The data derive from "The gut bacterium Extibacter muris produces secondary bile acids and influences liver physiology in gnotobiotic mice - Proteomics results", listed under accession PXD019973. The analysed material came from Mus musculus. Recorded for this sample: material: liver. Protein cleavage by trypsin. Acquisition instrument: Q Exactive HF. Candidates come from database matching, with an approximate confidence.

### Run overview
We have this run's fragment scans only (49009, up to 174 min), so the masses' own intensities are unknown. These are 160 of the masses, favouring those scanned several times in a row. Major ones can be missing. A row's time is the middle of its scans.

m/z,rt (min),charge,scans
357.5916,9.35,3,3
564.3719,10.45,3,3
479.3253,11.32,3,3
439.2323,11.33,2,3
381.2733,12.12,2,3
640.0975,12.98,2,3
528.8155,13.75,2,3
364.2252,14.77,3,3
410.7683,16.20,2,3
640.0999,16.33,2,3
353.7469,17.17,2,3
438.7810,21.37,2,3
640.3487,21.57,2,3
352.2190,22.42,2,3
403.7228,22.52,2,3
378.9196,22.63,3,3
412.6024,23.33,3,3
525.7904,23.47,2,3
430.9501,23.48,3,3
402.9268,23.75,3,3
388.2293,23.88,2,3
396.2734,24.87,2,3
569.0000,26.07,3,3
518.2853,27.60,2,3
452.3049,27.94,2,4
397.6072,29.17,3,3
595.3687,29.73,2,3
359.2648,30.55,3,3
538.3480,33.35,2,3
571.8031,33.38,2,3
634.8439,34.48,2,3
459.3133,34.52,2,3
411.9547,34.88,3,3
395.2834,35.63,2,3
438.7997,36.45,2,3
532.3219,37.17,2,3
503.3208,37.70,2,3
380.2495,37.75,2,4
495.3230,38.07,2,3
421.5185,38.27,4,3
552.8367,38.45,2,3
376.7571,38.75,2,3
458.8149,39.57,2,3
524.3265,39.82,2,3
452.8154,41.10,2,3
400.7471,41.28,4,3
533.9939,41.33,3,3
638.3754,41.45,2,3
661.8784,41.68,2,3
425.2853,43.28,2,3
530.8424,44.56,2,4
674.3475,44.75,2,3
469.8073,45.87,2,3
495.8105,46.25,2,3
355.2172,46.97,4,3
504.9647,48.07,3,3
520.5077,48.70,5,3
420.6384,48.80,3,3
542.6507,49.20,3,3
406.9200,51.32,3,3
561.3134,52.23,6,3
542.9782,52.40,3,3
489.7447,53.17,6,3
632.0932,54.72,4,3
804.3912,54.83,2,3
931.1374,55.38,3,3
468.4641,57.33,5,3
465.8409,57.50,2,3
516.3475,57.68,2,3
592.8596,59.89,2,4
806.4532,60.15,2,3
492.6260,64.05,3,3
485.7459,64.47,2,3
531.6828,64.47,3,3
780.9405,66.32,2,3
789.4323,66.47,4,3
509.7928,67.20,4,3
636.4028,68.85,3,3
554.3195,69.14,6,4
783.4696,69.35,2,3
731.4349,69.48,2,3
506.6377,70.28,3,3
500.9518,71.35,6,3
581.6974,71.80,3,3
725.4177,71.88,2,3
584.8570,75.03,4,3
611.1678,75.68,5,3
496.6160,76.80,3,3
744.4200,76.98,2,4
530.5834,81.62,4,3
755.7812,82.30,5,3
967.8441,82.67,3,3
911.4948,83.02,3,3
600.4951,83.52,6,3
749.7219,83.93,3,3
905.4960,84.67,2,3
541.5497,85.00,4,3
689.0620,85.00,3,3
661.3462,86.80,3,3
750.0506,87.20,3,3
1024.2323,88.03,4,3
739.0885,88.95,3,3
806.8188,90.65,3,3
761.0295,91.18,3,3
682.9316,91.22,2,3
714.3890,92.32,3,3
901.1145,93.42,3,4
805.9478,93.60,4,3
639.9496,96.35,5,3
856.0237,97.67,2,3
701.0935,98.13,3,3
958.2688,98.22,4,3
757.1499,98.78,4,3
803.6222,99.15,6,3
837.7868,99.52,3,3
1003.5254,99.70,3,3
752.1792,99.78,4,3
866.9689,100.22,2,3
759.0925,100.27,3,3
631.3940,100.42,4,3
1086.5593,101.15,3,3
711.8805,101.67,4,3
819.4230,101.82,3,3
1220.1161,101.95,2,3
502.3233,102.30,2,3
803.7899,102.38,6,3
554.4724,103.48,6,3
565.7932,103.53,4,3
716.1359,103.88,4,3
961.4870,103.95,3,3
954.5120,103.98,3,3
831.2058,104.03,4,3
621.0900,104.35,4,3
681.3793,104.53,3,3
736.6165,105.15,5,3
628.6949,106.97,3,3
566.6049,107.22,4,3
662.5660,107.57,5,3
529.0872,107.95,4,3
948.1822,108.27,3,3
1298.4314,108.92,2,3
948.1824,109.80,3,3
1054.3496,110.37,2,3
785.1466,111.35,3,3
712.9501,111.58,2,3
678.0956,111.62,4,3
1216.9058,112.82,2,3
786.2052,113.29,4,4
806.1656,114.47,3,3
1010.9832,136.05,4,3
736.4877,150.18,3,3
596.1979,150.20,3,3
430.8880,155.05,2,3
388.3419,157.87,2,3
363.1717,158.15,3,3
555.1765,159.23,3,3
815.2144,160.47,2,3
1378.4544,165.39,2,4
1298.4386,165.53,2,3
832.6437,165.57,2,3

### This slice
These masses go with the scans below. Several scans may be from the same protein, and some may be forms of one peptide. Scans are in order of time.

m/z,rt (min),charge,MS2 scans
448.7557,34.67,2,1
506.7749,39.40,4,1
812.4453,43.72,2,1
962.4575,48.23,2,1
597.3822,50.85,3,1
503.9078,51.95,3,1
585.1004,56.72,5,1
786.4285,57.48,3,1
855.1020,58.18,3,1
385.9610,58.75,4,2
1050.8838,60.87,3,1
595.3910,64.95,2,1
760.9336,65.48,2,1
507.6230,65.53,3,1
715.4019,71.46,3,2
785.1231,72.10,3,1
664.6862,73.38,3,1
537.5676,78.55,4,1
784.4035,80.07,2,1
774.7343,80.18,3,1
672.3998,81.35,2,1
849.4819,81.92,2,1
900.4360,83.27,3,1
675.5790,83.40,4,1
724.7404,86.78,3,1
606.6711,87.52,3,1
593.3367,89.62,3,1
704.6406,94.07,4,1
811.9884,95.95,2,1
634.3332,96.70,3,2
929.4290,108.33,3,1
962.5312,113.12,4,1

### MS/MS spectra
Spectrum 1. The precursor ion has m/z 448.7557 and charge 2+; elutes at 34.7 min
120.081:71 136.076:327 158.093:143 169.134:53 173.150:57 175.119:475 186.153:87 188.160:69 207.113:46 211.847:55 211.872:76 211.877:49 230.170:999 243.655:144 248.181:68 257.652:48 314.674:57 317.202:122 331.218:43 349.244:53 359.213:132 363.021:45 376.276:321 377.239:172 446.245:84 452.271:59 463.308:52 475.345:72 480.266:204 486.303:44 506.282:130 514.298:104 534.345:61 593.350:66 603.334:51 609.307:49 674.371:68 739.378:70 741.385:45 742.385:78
Annotation: no assignments
Suggested sequence: not identified

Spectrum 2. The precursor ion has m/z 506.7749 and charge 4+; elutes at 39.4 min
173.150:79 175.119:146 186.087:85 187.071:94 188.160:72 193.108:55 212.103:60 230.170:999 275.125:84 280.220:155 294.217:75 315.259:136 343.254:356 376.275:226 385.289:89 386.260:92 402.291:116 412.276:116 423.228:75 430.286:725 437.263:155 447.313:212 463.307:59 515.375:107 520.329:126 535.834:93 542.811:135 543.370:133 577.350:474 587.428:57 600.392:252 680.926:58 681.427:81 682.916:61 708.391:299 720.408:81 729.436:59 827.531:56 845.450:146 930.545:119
Annotation: int(GQ) 186.087 | int(GE) 187.071 | tag ion 230.170 | int(HH) 275.125 | a1 315.259 | b1 343.254 | y1 376.275 | a2 402.291 | b2-H2O 412.276 | y6(2+) 423.228 | b2 430.286 | y2 463.307 | a3 515.375 | y3 520.329 | b3 543.370 | y4 577.350 | b4 600.392 | y5 708.391 | b5 729.436 | y6 845.450
Suggested sequence: [TMT6plex]-LSIGEGQQHHMGGSK[TMT6plex] - very high
Protein: Fibrinogen gamma chain (Fgg, Q8VCM7)

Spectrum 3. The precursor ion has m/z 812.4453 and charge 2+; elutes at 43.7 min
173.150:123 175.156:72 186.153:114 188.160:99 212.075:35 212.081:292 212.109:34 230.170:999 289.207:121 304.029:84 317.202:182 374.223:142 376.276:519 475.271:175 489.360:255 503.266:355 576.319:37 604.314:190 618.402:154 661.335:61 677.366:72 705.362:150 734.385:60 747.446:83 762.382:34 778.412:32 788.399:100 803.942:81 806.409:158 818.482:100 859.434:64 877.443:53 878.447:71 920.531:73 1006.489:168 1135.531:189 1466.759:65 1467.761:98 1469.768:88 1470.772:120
Annotation: tag ion 230.170 | a1 289.207 | b1 317.202 | b2 374.223 | y1 376.276 | a3 475.271 | y2 489.360 | b3 503.266 | a4 576.319 | b4 604.314 | y3 618.402 | a5 677.366 | b5 705.362 | y4 747.446 | a6 778.412 | b6-H2O 788.399 | b6 806.409 | y5 818.482 | b7-H2O 859.434 | b7 877.443 | b8 1006.489 | b9 1135.531
Suggested sequence: [TMT6plex]-SGETTTAEEIK[TMT6plex] - very high
Protein: Medium-chain acyl-CoA ligase ACSF2, mitochondrial (Acsf2, Q8VCW8)

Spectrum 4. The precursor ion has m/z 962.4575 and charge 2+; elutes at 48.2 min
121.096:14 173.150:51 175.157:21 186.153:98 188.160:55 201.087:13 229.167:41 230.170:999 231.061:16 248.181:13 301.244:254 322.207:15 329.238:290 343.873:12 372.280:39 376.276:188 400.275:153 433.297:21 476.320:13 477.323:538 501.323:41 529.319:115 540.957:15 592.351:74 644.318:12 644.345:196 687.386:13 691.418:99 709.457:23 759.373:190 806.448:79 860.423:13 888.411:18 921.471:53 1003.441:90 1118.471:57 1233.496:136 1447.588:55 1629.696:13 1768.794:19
Annotation: int(AE) 201.087 | tag ion 230.170 | int(DD) 231.061 | a1 301.244 | b1 329.238 | a2 372.280 | y1 376.276 | b2 400.275 | y2 477.323 | a3 501.323 | b3 529.319 | y3 592.351 | b4 644.345 | y4 691.418 | b5 759.373 | y5 806.448 | a6 860.423 | b6 888.411 | y6 921.471 | b7 1003.441 | b8 1118.471 | b9 1233.496 | b11 1447.588
Suggested sequence: [TMT6plex]-VAEDDEDDDVDTK[TMT6plex] - very high
Protein: Prothymosin alpha (Ptma, P26350)

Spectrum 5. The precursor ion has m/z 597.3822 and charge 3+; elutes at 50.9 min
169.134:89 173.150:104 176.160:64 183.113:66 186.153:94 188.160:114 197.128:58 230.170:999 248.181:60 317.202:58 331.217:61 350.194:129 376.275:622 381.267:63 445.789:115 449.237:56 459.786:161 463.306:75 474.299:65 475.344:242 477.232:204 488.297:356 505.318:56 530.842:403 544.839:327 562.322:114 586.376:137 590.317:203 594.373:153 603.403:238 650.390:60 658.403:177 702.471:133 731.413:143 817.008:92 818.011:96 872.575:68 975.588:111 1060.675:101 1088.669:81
Annotation: tag ion 230.170 | b1 331.217 | y1 376.275 | b4(2+) 459.786 | y2 475.344 | b5(2+) 488.297 | b6(2+) 544.839 | y3-NH3 586.376 | b7(2+) 594.373 | y3 603.403 | b8(2+) 658.403 | y4 702.471 | y6 872.575 | b5 975.588 | a6 1060.675 | b6 1088.669
Suggested sequence: [TMT6plex]-TK[TMT6plex]TEGLVQVK[TMT6plex] - very high
Protein: Complement factor I (Cfi, Q61129)

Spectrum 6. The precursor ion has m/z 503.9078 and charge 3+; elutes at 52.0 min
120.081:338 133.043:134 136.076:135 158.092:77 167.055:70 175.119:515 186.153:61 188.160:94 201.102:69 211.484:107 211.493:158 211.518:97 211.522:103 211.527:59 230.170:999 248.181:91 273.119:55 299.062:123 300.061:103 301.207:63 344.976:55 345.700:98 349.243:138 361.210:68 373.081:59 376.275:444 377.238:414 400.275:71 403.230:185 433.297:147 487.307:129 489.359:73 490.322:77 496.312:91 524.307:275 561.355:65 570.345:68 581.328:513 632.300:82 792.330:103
Annotation: imm(F) 120.081 | imm(C(cam)) 133.043 | y1-NH3 158.092 | y1 175.119 | tag ion 230.170 | y2-NH3 273.119 | a1 349.243 | b1 377.238 | y3 403.230 | a2 496.312 | b2 524.307 | b3 581.328 | y5 632.300 | y6 792.330
Suggested sequence: [TMT6plex]-FFGHC[Carbamidomethyl]NDLDR - very high
Protein: COX assembly mitochondrial protein 2 homolog (Cmc2, Q8K199)

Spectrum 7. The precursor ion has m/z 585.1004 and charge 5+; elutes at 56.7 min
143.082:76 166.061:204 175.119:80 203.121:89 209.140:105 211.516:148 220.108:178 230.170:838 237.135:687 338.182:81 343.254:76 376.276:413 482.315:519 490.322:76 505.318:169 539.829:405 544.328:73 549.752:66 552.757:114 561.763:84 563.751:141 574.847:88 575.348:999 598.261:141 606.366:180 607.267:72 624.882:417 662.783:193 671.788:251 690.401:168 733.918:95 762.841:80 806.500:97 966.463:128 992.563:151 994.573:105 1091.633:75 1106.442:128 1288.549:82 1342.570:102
Annotation: a2 209.140 | tag ion 230.170 | b2 237.135 | b3 338.182 | y1 376.276 | y4(2+) 482.315 | y2 505.318 | y5(2+) 539.829 | int(ADK[TMT6plex]) 544.328 | b9(2+) 563.751 | y6(2+) 575.348 | b10-H2O(2+) 598.261 | y3 606.366 | b10(2+) 607.267 | y7(2+) 624.882 | b11-H2O(2+) 662.783 | b11(2+) 671.788 | y8(2+) 690.401 | y9(2+) 733.918 | b13-H2O(2+) 762.841 | b8 966.463 | b11 1342.570
Suggested sequence: VHTVRDEEC[Carbamidomethyl]SELSMVADK[TMT6plex]TEK[TMT6plex] - very high
Protein: Major urinary protein 17 (Mup17, B5X0G2)

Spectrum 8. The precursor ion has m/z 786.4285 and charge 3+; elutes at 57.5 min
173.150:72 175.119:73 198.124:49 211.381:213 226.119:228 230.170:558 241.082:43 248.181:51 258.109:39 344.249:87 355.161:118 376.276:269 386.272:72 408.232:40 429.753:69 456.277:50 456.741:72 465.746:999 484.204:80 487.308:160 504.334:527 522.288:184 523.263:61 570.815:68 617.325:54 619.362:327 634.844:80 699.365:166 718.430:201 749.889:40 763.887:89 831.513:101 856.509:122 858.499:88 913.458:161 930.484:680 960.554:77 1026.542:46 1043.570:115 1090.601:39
Annotation: int(PQ-CO) 198.124 | int(PQ) 226.119 | tag ion 230.170 | int(QE) 258.109 | int(PQE) 355.161 | y1 376.276 | b1 386.272 | b6(2+) 408.232 | b2-NH3 456.277 | b7-H2O(2+) 456.741 | b7(2+) 465.746 | int(PQEE) 484.204 | y2-NH3 487.308 | y2 504.334 | b8(2+) 522.288 | b9(2+) 570.815 | y3 619.362 | b10(2+) 634.844 | b11(2+) 699.365 | y4 718.430 | b12(2+) 763.887 | y5 831.513 | b7-NH3 913.458 | b7 930.484 | y6 960.554 | b8-NH3 1026.542 | b8 1043.570
Suggested sequence: [TMT6plex]-RSPSASDLPQEELVDQK[TMT6plex] - very high
Protein: Complement factor I (Cfi, Q61129)

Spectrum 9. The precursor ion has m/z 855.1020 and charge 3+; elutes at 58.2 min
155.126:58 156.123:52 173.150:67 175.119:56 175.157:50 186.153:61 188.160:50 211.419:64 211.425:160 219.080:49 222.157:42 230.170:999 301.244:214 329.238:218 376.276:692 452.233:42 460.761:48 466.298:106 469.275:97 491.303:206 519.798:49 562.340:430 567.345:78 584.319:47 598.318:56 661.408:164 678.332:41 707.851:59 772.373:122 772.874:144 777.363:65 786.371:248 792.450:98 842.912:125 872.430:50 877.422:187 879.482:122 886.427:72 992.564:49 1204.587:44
Annotation: int(SM) 219.080 | tag ion 230.170 | a1 301.244 | b1 329.238 | y1 376.276 | b6-NH3(2+) 460.761 | b2 466.298 | b6(2+) 469.275 | y2 491.303 | y3 562.340 | b3 567.345 | b8(2+) 598.318 | y4 661.408 | b9(2+) 678.332 | b11-H2O(2+) 777.363 | b11(2+) 786.371 | y5 792.450 | b12(2+) 842.912 | b13-H2O(2+) 877.422 | y6 879.482 | b13(2+) 886.427 | y7 992.564
Suggested sequence: [TMT6plex]-VHTVRDEEC[Carbamidomethyl]SELSMVADK[TMT6plex] - very high
Protein: Major urinary protein 17 (Mup17, B5X0G2)

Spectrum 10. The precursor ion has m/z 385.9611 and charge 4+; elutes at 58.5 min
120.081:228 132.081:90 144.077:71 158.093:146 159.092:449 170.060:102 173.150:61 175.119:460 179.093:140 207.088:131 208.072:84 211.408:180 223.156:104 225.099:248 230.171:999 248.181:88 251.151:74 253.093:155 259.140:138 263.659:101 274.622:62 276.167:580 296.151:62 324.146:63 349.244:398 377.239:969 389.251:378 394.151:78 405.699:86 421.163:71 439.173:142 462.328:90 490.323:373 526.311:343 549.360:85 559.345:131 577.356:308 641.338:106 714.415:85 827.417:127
Annotation: imm(F) 120.081 | y1-NH3 158.093 | imm(W) 159.092 | y1 175.119 | int(SH-H2O) 207.088 | int(HI-CO) 223.156 | int(SH) 225.099 | tag ion 230.171 | int(HI) 251.151 | int(DH) 253.093 | y2-NH3 259.140 | y4(2+) 263.659 | y2 276.167 | int(HW-CO) 296.151 | int(HW) 324.146 | a1 349.244 | b1 377.239 | y3 389.251 | y6-NH3(2+) 405.699 | int(HWD) 439.173 | a2 462.328 | b2 490.323 | y4 526.311 | a3 549.360 | b3-H2O 559.345 | b3 577.356 | y5 641.338 | b4 714.415 | y6 827.417
Suggested sequence: [TMT6plex]-FLSHWDHITR - very high
Protein: Enoyl-CoA hydratase, mitochondrial (Echs1, Q8BH95)

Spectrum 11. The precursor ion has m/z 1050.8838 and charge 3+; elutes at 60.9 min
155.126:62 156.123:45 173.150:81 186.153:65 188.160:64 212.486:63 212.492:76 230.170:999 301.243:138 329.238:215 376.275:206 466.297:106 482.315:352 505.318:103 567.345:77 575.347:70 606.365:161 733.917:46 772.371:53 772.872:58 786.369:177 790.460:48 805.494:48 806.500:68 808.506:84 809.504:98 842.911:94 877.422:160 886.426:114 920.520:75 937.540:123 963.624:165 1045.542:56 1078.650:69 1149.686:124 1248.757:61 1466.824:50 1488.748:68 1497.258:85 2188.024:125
Compared with scan 7, this peptide measures about 229.16 Da heavier. Recurring here: that scan's y1, y2, y3, y4(2+), y6(2+) and y9(2+). Shifted by that mass, divided by the ion's charge: scan 7's b2 to 466.297, b3 to 567.345, b11(2+) to 786.369.
Annotation: tag ion 230.170 | a1 301.243 | b1 329.238 | y1 376.275 | b2 466.297 | y4(2+) 482.315 | y2 505.318 | b3 567.345 | y6(2+) 575.347 | y3 606.365 | y9(2+) 733.917 | b11(2+) 786.369 | y10(2+) 790.460 | b5-NH3 805.494 | b12(2+) 842.911 | b13-H2O(2+) 877.422 | b13(2+) 886.426 | b6-NH3 920.520 | b6 937.540 | y4 963.624 | y5 1078.650 | y6 1149.686 | y7 1248.757 | y9 1466.824 | b17 2188.024
Suggested sequence: [TMT6plex]-VHTVRDEEC[Carbamidomethyl]SELSMVADK[TMT6plex]TEK[TMT6plex] - very high
Protein: Major urinary protein 17 (Mup17, B5X0G2)

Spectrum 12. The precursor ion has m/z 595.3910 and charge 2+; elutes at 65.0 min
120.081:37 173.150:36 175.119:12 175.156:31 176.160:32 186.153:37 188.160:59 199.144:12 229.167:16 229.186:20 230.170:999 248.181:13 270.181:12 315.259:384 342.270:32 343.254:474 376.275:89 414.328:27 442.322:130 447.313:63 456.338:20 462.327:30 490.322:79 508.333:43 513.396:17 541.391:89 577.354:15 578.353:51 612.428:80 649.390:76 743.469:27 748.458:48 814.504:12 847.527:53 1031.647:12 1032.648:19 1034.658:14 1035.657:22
Annotation: int(VV) 199.144 | tag ion 230.170 | int(VVA) 270.181 | a1 315.259 | b1 343.254 | y1 376.275 | a2 414.328 | b2 442.322 | y2 447.313 | a3 513.396 | b3 541.391 | y3 578.353 | b4 612.428 | y4 649.390 | b5 743.469 | y5 748.458 | b6 814.504 | y6 847.527
Suggested sequence: [TMT6plex]-IVVAMAK[TMT6plex] - very high
Protein: Enoyl-CoA hydratase, mitochondrial (Echs1, Q8BH95)

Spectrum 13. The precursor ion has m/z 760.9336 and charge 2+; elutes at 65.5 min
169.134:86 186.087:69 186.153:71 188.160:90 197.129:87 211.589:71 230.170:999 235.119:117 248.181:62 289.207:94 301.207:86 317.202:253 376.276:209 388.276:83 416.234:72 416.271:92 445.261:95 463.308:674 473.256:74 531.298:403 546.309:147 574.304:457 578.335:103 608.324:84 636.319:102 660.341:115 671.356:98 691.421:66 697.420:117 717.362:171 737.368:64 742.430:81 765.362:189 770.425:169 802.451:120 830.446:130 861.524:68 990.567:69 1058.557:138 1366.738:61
Annotation: tag ion 230.170 | a1 289.207 | b1 317.202 | y1 376.276 | a2 388.276 | b2 416.271 | y2 463.308 | b3 531.298 | y3 578.335 | b4 660.341 | y4 691.421 | b5 717.362 | a6 802.451 | b6 830.446 | y6 861.524 | y7 990.567 | b8 1058.557
Suggested sequence: [TMT6plex]-SVDEGLLDSK[TMT6plex] - very high
Protein: Guanidino acid hydrolase, mitochondrial (Agmat, A2AS89)

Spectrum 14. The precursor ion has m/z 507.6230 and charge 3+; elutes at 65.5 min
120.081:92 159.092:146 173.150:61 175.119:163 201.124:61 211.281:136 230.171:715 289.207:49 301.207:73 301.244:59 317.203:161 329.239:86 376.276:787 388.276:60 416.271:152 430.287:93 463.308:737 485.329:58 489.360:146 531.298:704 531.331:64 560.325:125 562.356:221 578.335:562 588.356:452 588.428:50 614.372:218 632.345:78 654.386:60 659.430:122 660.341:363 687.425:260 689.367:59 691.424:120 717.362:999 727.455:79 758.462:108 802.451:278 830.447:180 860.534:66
Same neutral mass as scan 13, in a different charge state and at about the same time. Shared peaks include that scan's b3, b4, b5, b6, y1, y2, y3 and y4.
Annotation: tag ion 230.171 | a1 289.207 | b1 317.203 | y1 376.276 | a2 388.276 | b2 416.271 | y2 463.308 | b3 531.298 | y3-H2O 560.325 | y3 578.335 | a4 632.345 | b4 660.341 | a5 689.367 | y4 691.424 | b5 717.362 | a6 802.451 | b6 830.447
Suggested sequence: [TMT6plex]-SVDEGLLDSK[TMT6plex] - very high
Protein: Guanidino acid hydrolase, mitochondrial (Agmat, A2AS89)

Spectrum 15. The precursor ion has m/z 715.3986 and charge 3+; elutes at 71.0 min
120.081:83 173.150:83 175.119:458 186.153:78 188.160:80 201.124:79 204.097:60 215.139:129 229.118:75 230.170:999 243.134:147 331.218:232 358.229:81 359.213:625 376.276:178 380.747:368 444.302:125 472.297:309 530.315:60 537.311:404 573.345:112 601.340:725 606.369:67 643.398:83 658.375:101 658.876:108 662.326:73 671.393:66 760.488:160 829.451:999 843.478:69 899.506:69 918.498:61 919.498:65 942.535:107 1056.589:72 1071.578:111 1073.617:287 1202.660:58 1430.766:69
Annotation: y1 175.119 | int(ID-CO) 201.124 | int(IE-CO) 215.139 | int(ID) 229.118 | tag ion 230.170 | int(IE) 243.134 | a1 331.218 | b1 359.213 | y4(2+) 380.747 | a2 444.302 | b2 472.297 | y7(2+) 537.311 | a3 573.345 | b3 601.340 | y9(2+) 658.375 | y9(2+) M+1 658.876 | int(PTDK[TMT6plex]) 671.393 | y4 760.488 | b5 829.451 | int(PTDK[TMT6plex]VE) 899.506 | b6 942.535 | y7-NH3 1056.589 | b7 1071.578 | y7 1073.617 | y8 1202.660 | y10 1430.766
Suggested sequence: [TMT6plex]-EIEIDIEPTDK[TMT6plex]VER - very high
Protein: Ubiquitin-like protein NEDD8 (Nedd8, P29595)

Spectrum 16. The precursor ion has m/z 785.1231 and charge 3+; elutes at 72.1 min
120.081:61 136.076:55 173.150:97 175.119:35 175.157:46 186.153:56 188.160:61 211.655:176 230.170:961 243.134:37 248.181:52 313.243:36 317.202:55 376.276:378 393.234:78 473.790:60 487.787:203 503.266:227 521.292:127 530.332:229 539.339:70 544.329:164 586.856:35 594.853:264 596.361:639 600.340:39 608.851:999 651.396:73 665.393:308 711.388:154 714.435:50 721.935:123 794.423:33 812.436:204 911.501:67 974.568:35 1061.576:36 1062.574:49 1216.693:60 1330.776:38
Annotation: imm(Y) 136.076 | tag ion 230.170 | int(LE) 243.134 | b1 317.202 | y1 376.276 | b5(2+) 487.787 | b3 503.266 | y2 539.339 | b6(2+) 544.329 | y3 596.361 | b7-NH3(2+) 600.340 | b7(2+) 608.851 | b8(2+) 665.393 | y4 711.388 | int(K[TMT6plex]NLE) 714.435 | b9(2+) 721.935 | y5-H2O 794.423 | y5 812.436 | y6 911.501 | b5 974.568 | b7 1216.693
Suggested sequence: [TMT6plex]-SADK[TMT6plex]NLEIIVTN[Deamidated]GYK[TMT6plex] - very high
Protein: Acyl-CoA-binding domain-containing protein 5 (Acbd5, Q5XG73)

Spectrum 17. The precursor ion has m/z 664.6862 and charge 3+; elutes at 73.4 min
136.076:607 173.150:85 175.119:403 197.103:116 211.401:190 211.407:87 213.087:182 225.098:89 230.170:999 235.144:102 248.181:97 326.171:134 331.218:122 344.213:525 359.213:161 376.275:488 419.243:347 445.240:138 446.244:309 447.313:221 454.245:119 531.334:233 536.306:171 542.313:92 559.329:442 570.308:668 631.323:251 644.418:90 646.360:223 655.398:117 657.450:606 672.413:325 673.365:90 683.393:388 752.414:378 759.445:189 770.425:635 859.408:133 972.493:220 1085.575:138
Annotation: y1 175.119 | int(SH-CO) 197.103 | int(PD) 213.087 | int(SH) 225.098 | tag ion 230.170 | int(PDI) 326.171 | b1 344.213 | y3 419.243 | b6-H2O(2+) 445.240 | b6(2+) 454.245 | a3 542.313 | b3 570.308 | y5 631.323 | a4 655.398 | b4 683.393 | b5-H2O 752.414 | b5 770.425 | y7 859.408 | y8 972.493 | y9 1085.575
Suggested sequence: [TMT6plex]-NPEISHLLNNPDIMR - very high
Protein: Ubiquilin-2 (Ubqln2, Q9QZM0)

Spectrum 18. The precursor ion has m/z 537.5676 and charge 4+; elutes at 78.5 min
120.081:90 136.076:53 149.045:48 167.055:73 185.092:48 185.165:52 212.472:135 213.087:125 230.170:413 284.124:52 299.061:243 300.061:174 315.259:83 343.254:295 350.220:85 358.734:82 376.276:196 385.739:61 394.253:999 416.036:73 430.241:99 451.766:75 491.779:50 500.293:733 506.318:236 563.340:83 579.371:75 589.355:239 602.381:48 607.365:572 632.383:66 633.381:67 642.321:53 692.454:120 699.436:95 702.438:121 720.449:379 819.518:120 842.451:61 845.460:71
Annotation: imm(Y) 136.076 | int(PS) 185.092 | int(DP) 213.087 | tag ion 230.170 | int(PDA) 284.124 | a1 315.259 | b1 343.254 | y4-NH3(2+) 350.220 | y4(2+) 358.734 | y1 376.276 | y5-NH3(2+) 385.739 | y5(2+) 394.253 | y6(2+) 451.766 | y7-NH3(2+) 491.779 | y7(2+) 500.293 | b2 506.318 | a3 579.371 | b3-H2O 589.355 | y3-NH3 602.381 | b3 607.365 | a4 692.454 | y4-NH3 699.436 | b4-H2O 702.438 | b4 720.449 | b5 819.518
Suggested sequence: [TMT6plex]-LYTLVLTDPDAPSRK[TMT6plex] - very high
Protein: Phosphatidylethanolamine-binding protein 1 (Pebp1, P70296)

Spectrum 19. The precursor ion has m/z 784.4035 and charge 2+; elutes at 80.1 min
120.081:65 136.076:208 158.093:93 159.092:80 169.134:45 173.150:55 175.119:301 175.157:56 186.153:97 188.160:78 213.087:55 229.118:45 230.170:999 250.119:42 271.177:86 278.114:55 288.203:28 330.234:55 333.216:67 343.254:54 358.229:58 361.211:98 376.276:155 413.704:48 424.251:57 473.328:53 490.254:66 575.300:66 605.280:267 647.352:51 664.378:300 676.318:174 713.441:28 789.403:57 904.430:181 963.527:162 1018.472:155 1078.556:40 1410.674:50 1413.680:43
Annotation: imm(Y) 136.076 | y1-NH3 158.093 | y1 175.119 | int(LD) 229.118 | tag ion 230.170 | int(NY-CO) 250.119 | y2-NH3 271.177 | int(NY) 278.114 | y2 288.203 | a1 333.216 | b1 361.211 | b2 490.254 | b3 605.280 | y5-NH3 647.352 | y5 664.378 | b4 676.318 | b5 789.403 | b6 904.430 | y8 963.527 | b7 1018.472 | y9 1078.556
Suggested sequence: [TMT6plex]-MEDALDNYVIR - very high
Protein: Propionyl-CoA carboxylase alpha chain, mitochondrial (Pcca, Q91ZA3)

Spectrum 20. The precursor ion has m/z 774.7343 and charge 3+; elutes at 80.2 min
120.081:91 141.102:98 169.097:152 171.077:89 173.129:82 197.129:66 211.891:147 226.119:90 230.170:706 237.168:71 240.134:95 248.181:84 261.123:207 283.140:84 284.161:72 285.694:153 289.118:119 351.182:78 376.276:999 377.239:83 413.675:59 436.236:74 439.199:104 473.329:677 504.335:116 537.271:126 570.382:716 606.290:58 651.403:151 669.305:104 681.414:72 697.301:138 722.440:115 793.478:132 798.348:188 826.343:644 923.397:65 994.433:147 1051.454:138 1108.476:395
Annotation: imm(F) 120.081 | int(PA-CO) 141.102 | int(PA) 169.097 | int(PAG) 226.119 | tag ion 230.170 | y2(2+) 237.168 | int(PAGG) 283.140 | y3(2+) 285.694 | y1 376.276 | b1 377.239 | y2 473.329 | b2 537.271 | y3 570.382 | a3 669.305 | y4-H2O 681.414 | b3 697.301 | a4 798.348 | b4 826.343 | b5 923.397 | b6 994.433 | b7 1051.454 | b8 1108.476
Suggested sequence: [TMT6plex]-FC[Carbamidomethyl]C[Carbamidomethyl]EPAGGLTSLTEPPK[TMT6plex] - very high
Protein: NADH dehydrogenase [ubiquinone] flavoprotein 2, mitochondrial (Ndufv2, Q9D6J6)

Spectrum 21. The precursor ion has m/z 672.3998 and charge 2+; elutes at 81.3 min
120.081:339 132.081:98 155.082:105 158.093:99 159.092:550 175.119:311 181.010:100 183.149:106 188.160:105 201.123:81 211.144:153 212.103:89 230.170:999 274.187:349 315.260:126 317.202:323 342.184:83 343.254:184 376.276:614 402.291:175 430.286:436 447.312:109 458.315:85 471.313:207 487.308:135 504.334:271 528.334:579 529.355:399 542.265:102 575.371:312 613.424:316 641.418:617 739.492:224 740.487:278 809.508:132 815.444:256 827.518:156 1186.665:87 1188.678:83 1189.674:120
Annotation: y1-NH3 158.093 | y1 175.119 | tag ion 230.170 | y2 274.187 | b1 317.202 | int(PLM) 342.184 | a2 402.291 | b2 430.286 | b3 529.355 | int(PLMAE) 542.265 | b5 739.492 | y7 815.444
Suggested sequence: [TMT6plex]-SLVPLMAEVR - very high
Protein: Guanidino acid hydrolase, mitochondrial (Agmat, A2AS89)

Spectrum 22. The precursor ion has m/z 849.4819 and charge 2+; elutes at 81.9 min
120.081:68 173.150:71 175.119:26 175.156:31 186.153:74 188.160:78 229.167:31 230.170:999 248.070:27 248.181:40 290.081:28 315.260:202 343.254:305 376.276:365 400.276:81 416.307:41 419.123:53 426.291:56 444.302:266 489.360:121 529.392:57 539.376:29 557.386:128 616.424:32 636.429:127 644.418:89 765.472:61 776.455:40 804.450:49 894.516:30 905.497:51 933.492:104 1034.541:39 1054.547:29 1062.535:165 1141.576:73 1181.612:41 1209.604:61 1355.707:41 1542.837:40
Annotation: imm(F) 120.081 | tag ion 230.170 | int(SC[Carbamidomethyl]) 248.070 | int(C[Carbamidomethyl]E) 290.081 | a1 315.260 | b1 343.254 | y1 376.276 | a2 416.307 | int(C[Carbamidomethyl]EE) 419.123 | b2-H2O 426.291 | b2 444.302 | y2 489.360 | a3 529.392 | b3-H2O 539.376 | b3 557.386 | a4 616.424 | y3 636.429 | b4 644.418 | y4 765.472 | a5 776.455 | b5 804.450 | y5 894.516 | a6 905.497 | b6 933.492 | a7 1034.541 | y6 1054.547 | b7 1062.535 | y7 1141.576 | a8 1181.612 | b8 1209.604 | y9 1355.707
Suggested sequence: [TMT6plex]-LTLSC[Carbamidomethyl]EEFIK[TMT6plex] - very high
Protein: Persulfide dioxygenase ETHE1, mitochondrial (Ethe1, Q9DCM0)

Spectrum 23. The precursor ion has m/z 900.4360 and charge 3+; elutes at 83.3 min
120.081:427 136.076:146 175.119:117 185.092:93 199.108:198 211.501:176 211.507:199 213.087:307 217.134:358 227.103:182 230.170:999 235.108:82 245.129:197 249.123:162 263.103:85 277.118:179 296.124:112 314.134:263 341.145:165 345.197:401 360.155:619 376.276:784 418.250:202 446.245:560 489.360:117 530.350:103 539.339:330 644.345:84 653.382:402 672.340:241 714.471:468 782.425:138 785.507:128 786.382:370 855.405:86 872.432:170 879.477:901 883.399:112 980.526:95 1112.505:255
Annotation: imm(F) 120.081 | imm(Y) 136.076 | int(PD-CO) 185.092 | int(TP) 199.108 | int(PD) 213.087 | int(PF-CO) 217.134 | int(PE) 227.103 | tag ion 230.170 | int(FD-CO) 235.108 | int(PF) 245.129 | int(FT) 249.123 | int(FD) 263.103 | int(PDT-H2O) 296.124 | int(PDT) 314.134 | int(PEN) 341.145 | b1 345.197 | int(PFD) 360.155 | y1 376.276 | a2 418.250 | b2 446.245 | y2 539.339 | a4 644.345 | y3 653.382 | b4 672.340 | y4 782.425 | b5 786.382 | y5 879.477 | b6-NH3 883.399 | y6 980.526 | b8 1112.505
Suggested sequence: [TMT6plex]-DTPENNPDTPFDFTPENYK[TMT6plex] - very high
Protein: NADH dehydrogenase [ubiquinone] flavoprotein 2, mitochondrial (Ndufv2, Q9D6J6)

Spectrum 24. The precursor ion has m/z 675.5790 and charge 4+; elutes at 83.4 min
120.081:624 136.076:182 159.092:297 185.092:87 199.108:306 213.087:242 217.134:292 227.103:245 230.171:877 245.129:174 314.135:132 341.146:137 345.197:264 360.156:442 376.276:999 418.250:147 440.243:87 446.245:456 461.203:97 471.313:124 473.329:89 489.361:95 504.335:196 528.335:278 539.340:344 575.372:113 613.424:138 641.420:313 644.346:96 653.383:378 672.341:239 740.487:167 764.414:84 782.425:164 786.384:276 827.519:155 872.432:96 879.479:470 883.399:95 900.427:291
Same neutral mass as scan 23, at another charge and at about the same time. Shared peaks include that scan's b2, b4, b5, y1, y2, y3, y4 and y5.
Annotation: imm(F) 120.081 | imm(Y) 136.076 | int(PD-CO) 185.092 | int(TP) 199.108 | int(PD) 213.087 | int(PF-CO) 217.134 | int(PE) 227.103 | tag ion 230.171 | int(PF) 245.129 | int(PDT) 314.135 | int(PEN) 341.146 | b1 345.197 | int(PFD) 360.156 | y1 376.276 | a2 418.250 | y5(2+) 440.243 | b2 446.245 | int(DTPF) 461.203 | y2 539.340 | a4 644.346 | y3 653.383 | b4 672.341 | y4-H2O 764.414 | y4 782.425 | b5 786.384 | a6 872.432 | y5 879.479 | b6-NH3 883.399 | b6 900.427
Suggested sequence: [TMT6plex]-DTPENNPDTPFDFTPENYK[TMT6plex] - very high
Protein: NADH dehydrogenase [ubiquinone] flavoprotein 2, mitochondrial (Ndufv2, Q9D6J6)

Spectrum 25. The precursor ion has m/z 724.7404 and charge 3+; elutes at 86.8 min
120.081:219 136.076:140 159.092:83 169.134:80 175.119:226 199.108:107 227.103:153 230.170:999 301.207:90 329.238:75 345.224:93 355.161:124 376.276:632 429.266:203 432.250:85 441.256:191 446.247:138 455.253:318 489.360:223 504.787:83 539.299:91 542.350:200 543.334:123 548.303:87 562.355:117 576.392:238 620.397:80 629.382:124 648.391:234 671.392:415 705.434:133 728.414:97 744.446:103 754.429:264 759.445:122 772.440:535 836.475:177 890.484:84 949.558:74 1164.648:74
Annotation: tag ion 230.170 | b1 301.207 | y1 376.276 | b2 429.266 | b6-H2O(2+) 446.247 | b6(2+) 455.253 | y2 489.360 | b7(2+) 504.787 | b8-H2O(2+) 539.299 | b3 542.350 | b8(2+) 548.303 | y3 576.392 | b4 671.392 | y4 705.434 | a5 744.446 | b5-H2O 754.429 | b5 772.440 | y5 836.475 | y6 949.558 | y8 1164.648
Suggested sequence: [TMT6plex]-AQLETHVSQLMESLK[TMT6plex] - very high
Protein: Golgin subfamily A member 2 (Golga2, Q921M4)

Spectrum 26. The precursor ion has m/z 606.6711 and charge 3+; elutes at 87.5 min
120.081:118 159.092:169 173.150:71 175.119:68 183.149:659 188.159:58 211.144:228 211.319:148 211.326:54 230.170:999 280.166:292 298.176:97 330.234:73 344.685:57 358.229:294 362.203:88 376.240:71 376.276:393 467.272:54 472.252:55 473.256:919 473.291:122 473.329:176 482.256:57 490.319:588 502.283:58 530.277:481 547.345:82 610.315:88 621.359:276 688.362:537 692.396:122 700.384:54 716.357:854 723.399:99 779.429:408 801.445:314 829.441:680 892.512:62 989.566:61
Annotation: imm(W) 159.092 | int(LP-CO) 183.149 | int(LP) 211.144 | tag ion 230.170 | int(PIS-H2O) 280.166 | int(PIS) 298.176 | a1 330.234 | b1 358.229 | y1 376.276 | b2 473.256 | y2-NH3 473.291 | y2 490.319 | a3 502.283 | b3 530.277 | y3 621.359 | a4 688.362 | y4 692.396 | b4 716.357 | y5 779.429 | a5 801.445 | b5 829.441 | y6 892.512 | y7 989.566
Suggested sequence: [TMT6plex]-QN[Deamidated]GWLPISAMNK[TMT6plex] - very high
Protein: NADH dehydrogenase [ubiquinone] flavoprotein 2, mitochondrial (Ndufv2, Q9D6J6)

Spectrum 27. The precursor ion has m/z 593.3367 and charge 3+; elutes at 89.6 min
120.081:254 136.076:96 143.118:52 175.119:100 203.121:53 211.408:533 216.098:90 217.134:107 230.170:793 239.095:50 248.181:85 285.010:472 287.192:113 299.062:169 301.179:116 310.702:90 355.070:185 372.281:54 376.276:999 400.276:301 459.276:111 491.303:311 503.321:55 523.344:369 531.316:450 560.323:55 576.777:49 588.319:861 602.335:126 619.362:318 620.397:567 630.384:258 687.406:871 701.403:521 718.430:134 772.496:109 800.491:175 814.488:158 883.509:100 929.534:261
Annotation: tag ion 230.170 | b1 287.192 | y3-H2O(2+) 301.179 | a2 372.281 | y1 376.276 | b2 400.276 | y2 491.303 | a3 503.321 | b3 531.316 | y3-NH3 602.335 | y3 619.362 | b4 630.384 | b5 687.406 | y4-NH3 701.403 | y4 718.430 | a6 772.496 | b6 800.491 | b7 929.534
Suggested sequence: [TMT6plex]-GLMVGIEMVQDK[TMT6plex] - very high
Protein: Alanine--glyoxylate aminotransferase 2, mitochondrial (Agxt2, Q3UEG6)

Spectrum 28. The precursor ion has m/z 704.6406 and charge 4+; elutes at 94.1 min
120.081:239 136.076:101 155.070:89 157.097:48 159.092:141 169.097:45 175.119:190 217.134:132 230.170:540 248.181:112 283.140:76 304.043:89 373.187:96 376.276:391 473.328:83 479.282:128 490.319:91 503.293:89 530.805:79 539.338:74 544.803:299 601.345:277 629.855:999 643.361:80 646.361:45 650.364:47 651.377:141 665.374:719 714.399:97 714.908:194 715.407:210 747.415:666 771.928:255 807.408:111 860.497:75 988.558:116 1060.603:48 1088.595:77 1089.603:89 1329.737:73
Annotation: imm(F) 120.081 | y1 175.119 | tag ion 230.170 | int(PFQ) 373.187 | b6(2+) 479.282 | y4 503.293 | b7(2+) 544.803 | b8(2+) 601.345 | b9(2+) 629.855 | y5 650.364 | b10(2+) 665.374 | b11(2+) 714.908 | b11(2+) M+1 715.407 | y6 747.415 | b12(2+) 771.928 | y7 860.497 | y9 988.558 | a7 1060.603 | b7 1088.595 | y10 1089.603 | b10 1329.737
Suggested sequence: [TMT6plex]-IREESLMLGAVNPSTGALPFQSLR - very high
Protein: Guanidino acid hydrolase, mitochondrial (Agmat, A2AS89)

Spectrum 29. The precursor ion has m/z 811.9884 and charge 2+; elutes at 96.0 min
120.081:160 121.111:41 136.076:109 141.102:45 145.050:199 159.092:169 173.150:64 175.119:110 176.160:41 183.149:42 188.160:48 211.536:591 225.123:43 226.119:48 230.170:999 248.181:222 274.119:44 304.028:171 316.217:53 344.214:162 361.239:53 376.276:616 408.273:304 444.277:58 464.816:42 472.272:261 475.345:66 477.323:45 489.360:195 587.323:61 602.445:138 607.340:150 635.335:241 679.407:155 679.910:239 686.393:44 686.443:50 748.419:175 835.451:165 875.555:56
Annotation: imm(Y) 136.076 | imm(W) 159.092 | tag ion 230.170 | a1 316.217 | b1 344.214 | y1 376.276 | a2 444.277 | b2 472.272 | y2 489.360 | y3 602.445 | a3 607.340 | b3 635.335 | b4 748.419 | b5 835.451 | y5 875.555
Suggested sequence: [TMT6plex]-NQYLSWLIK[TMT6plex] - very high
Protein: Arylacetamide deacetylase (Aadac, Q99PG0)

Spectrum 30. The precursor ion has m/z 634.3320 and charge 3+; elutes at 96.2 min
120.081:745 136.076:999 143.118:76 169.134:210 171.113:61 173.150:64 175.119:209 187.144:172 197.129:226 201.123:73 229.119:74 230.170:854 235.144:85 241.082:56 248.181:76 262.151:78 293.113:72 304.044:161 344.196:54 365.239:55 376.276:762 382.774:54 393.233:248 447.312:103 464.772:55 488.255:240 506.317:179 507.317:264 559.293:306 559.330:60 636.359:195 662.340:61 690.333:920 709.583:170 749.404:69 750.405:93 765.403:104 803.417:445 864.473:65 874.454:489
Annotation: imm(Y) 136.076 | int(VE-CO) 201.123 | int(VE) 229.119 | tag ion 230.170 | y1 376.276 | b2 488.255 | y2 507.317 | b3 559.293 | y3 636.359 | a4 662.340 | b4 690.333 | y4 765.403 | b5 803.417 | y5 864.473 | b6 874.454
Suggested sequence: [TMT6plex]-EEAMIAYVEEMK[TMT6plex] - very high
Protein: Acyl-CoA-binding domain-containing protein 5 (Acbd5, Q5XG73)

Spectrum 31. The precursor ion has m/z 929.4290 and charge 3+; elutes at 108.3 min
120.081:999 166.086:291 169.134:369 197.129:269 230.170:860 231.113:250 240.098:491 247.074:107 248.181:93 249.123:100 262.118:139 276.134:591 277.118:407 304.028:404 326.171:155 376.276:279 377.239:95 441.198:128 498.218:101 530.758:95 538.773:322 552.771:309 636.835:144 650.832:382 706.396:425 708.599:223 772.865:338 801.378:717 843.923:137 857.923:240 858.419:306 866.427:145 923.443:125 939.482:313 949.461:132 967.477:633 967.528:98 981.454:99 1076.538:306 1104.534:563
Annotation: imm(F) 120.081 | y1 166.086 | int(PV-CO) 169.134 | int(PV) 197.129 | tag ion 230.170 | int(MD) 247.074 | int(NF) 262.118 | y2-H2O 276.134 | y2-NH3 277.118 | int(PVE) 326.171 | b1 377.239 | int(PVED) 441.198 | int(PVEDG) 498.218 | b7(2+) 552.771 | b9(2+) 650.832 | b4 706.396 | b11(2+) 772.865 | b12(2+) 801.378 | b13(2+) 857.923 | b13(2+) M+1 858.419 | b5 866.427 | b14(2+) 923.443 | a6 939.482 | b6-H2O 949.461 | b6 967.477 | a7 1076.538 | b7 1104.534
Suggested sequence: [TMT6plex]-FTLDC[Carbamidomethyl]THPVEDGIMDAANFEQF - very high
Protein: Large ribosomal subunit protein eL22 (Rpl22, P67984)

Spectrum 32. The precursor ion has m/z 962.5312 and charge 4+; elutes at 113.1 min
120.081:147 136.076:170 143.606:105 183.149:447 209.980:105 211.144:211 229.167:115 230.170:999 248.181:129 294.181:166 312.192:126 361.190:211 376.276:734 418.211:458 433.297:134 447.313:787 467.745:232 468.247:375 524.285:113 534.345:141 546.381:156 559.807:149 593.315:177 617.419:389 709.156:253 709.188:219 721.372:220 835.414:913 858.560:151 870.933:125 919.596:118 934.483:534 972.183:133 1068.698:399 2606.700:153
Annotation: imm(Y) 136.076 | int(IP-CO) 183.149 | int(IP) 211.144 | tag ion 230.170 | int(PLT-H2O) 294.181 | int(PLT) 312.192 | y1 376.276 | y2 447.313 | y3 546.381 | b3 593.315 | y4 617.419 | b4 721.372 | b5 835.414 | y6 858.560 | b6 934.483 | y8 1068.698
Suggested sequence: [TMT6plex]-EAYQNVLAAGC[Carbamidomethyl]IPLTLGGDQTITYPILQAVAK[TMT6plex] - high
Protein: Guanidino acid hydrolase, mitochondrial (Agmat, A2AS89)

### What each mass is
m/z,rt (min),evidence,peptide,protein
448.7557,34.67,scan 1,unlabelled,-
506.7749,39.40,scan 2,[TMT6plex]-LSIGEGQQHHMGGSK[TMT6plex],Fgg
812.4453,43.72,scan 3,[TMT6plex]-SGETTTAEEIK[TMT6plex],Acsf2
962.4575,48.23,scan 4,[TMT6plex]-VAEDDEDDDVDTK[TMT6plex],Ptma
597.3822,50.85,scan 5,[TMT6plex]-TK[TMT6plex]TEGLVQVK[TMT6plex],Cfi
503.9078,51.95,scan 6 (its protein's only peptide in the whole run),[TMT6plex]-FFGHC[Carbamidomethyl]NDLDR,Cmc2 (rests on one peptide)
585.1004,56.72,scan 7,VHTVRDEEC[Carbamidomethyl]SELSMVADK[TMT6plex]TEK[TMT6plex],Mup17
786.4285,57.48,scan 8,[TMT6plex]-RSPSASDLPQEELVDQK[TMT6plex],Cfi
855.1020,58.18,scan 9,[TMT6plex]-VHTVRDEEC[Carbamidomethyl]SELSMVADK[TMT6plex],Mup17
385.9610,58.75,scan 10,[TMT6plex]-FLSHWDHITR,Echs1
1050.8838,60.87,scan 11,[TMT6plex]-VHTVRDEEC[Carbamidomethyl]SELSMVADK[TMT6plex]TEK[TMT6plex],Mup17
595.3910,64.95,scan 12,[TMT6plex]-IVVAMAK[TMT6plex],Echs1
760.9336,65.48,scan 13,[TMT6plex]-SVDEGLLDSK[TMT6plex],Agmat
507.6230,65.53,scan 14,[TMT6plex]-SVDEGLLDSK[TMT6plex],Agmat
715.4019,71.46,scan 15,[TMT6plex]-EIEIDIEPTDK[TMT6plex]VER,Nedd8
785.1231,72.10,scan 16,[TMT6plex]-SADK[TMT6plex]NLEIIVTN[Deamidated]GYK[TMT6plex],Acbd5
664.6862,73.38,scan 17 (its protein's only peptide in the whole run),[TMT6plex]-NPEISHLLNNPDIMR,Ubqln2 (rests on one peptide)
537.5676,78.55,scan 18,[TMT6plex]-LYTLVLTDPDAPSRK[TMT6plex],Pebp1
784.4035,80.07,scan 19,[TMT6plex]-MEDALDNYVIR,Pcca
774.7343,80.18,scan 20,[TMT6plex]-FC[Carbamidomethyl]C[Carbamidomethyl]EPAGGLTSLTEPPK[TMT6plex],Ndufv2
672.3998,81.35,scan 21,[TMT6plex]-SLVPLMAEVR,Agmat
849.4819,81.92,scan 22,[TMT6plex]-LTLSC[Carbamidomethyl]EEFIK[TMT6plex],Ethe1
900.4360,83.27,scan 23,[TMT6plex]-DTPENNPDTPFDFTPENYK[TMT6plex],Ndufv2
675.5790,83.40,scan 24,[TMT6plex]-DTPENNPDTPFDFTPENYK[TMT6plex],Ndufv2
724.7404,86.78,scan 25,[TMT6plex]-AQLETHVSQLMESLK[TMT6plex],Golga2
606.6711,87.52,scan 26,[TMT6plex]-QN[Deamidated]GWLPISAMNK[TMT6plex],Ndufv2
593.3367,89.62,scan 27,[TMT6plex]-GLMVGIEMVQDK[TMT6plex],Agxt2
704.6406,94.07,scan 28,[TMT6plex]-IREESLMLGAVNPSTGALPFQSLR,Agmat
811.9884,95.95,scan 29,[TMT6plex]-NQYLSWLIK[TMT6plex],Aadac
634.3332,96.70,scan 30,[TMT6plex]-EEAMIAYVEEMK[TMT6plex],Acbd5
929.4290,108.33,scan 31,[TMT6plex]-FTLDC[Carbamidomethyl]THPVEDGIMDAANFEQF,Rpl22
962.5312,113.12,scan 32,[TMT6plex]-EAYQNVLAAGC[Carbamidomethyl]IPLTLGGDQTITYPILQAVAK[TMT6plex],Agmat

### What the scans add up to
- Scans 5 and 8: 2 peptides of Complement factor I (Cfi, Q61129). These scans cover residues 19-35 and 124-133 of its 603 residues.
- Scans 7, 9 and 11: 2 peptides of Major urinary protein 17 (Mup17, B5X0G2). These scans cover residues 74-94 of its 180 residues.
- Scans 10 and 12: 2 peptides of Enoyl-CoA hydratase, mitochondrial (Echs1, Q8BH95). These scans cover residues 116-125 and 235-241 of its 290 residues.
- Scans 13, 14, 21, 28 and 32: 4 peptides of Guanidino acid hydrolase, mitochondrial (Agmat, A2AS89). These scans cover residues 103-126, 149-180, 214-223 and 260-269 of its 358 residues.
- Scans 16 and 30: 2 peptides of Acyl-CoA-binding domain-containing protein 5 (Acbd5, Q5XG73). These scans cover residues 114-125 and 217-231 of its 508 residues.
- Scans 20, 23, 24 and 26: 3 peptides of NADH dehydrogenase [ubiquinone] flavoprotein 2, mitochondrial (Ndufv2, Q9D6J6). These scans cover residues 42-60, 88-99 and 222-238 of its 248 residues.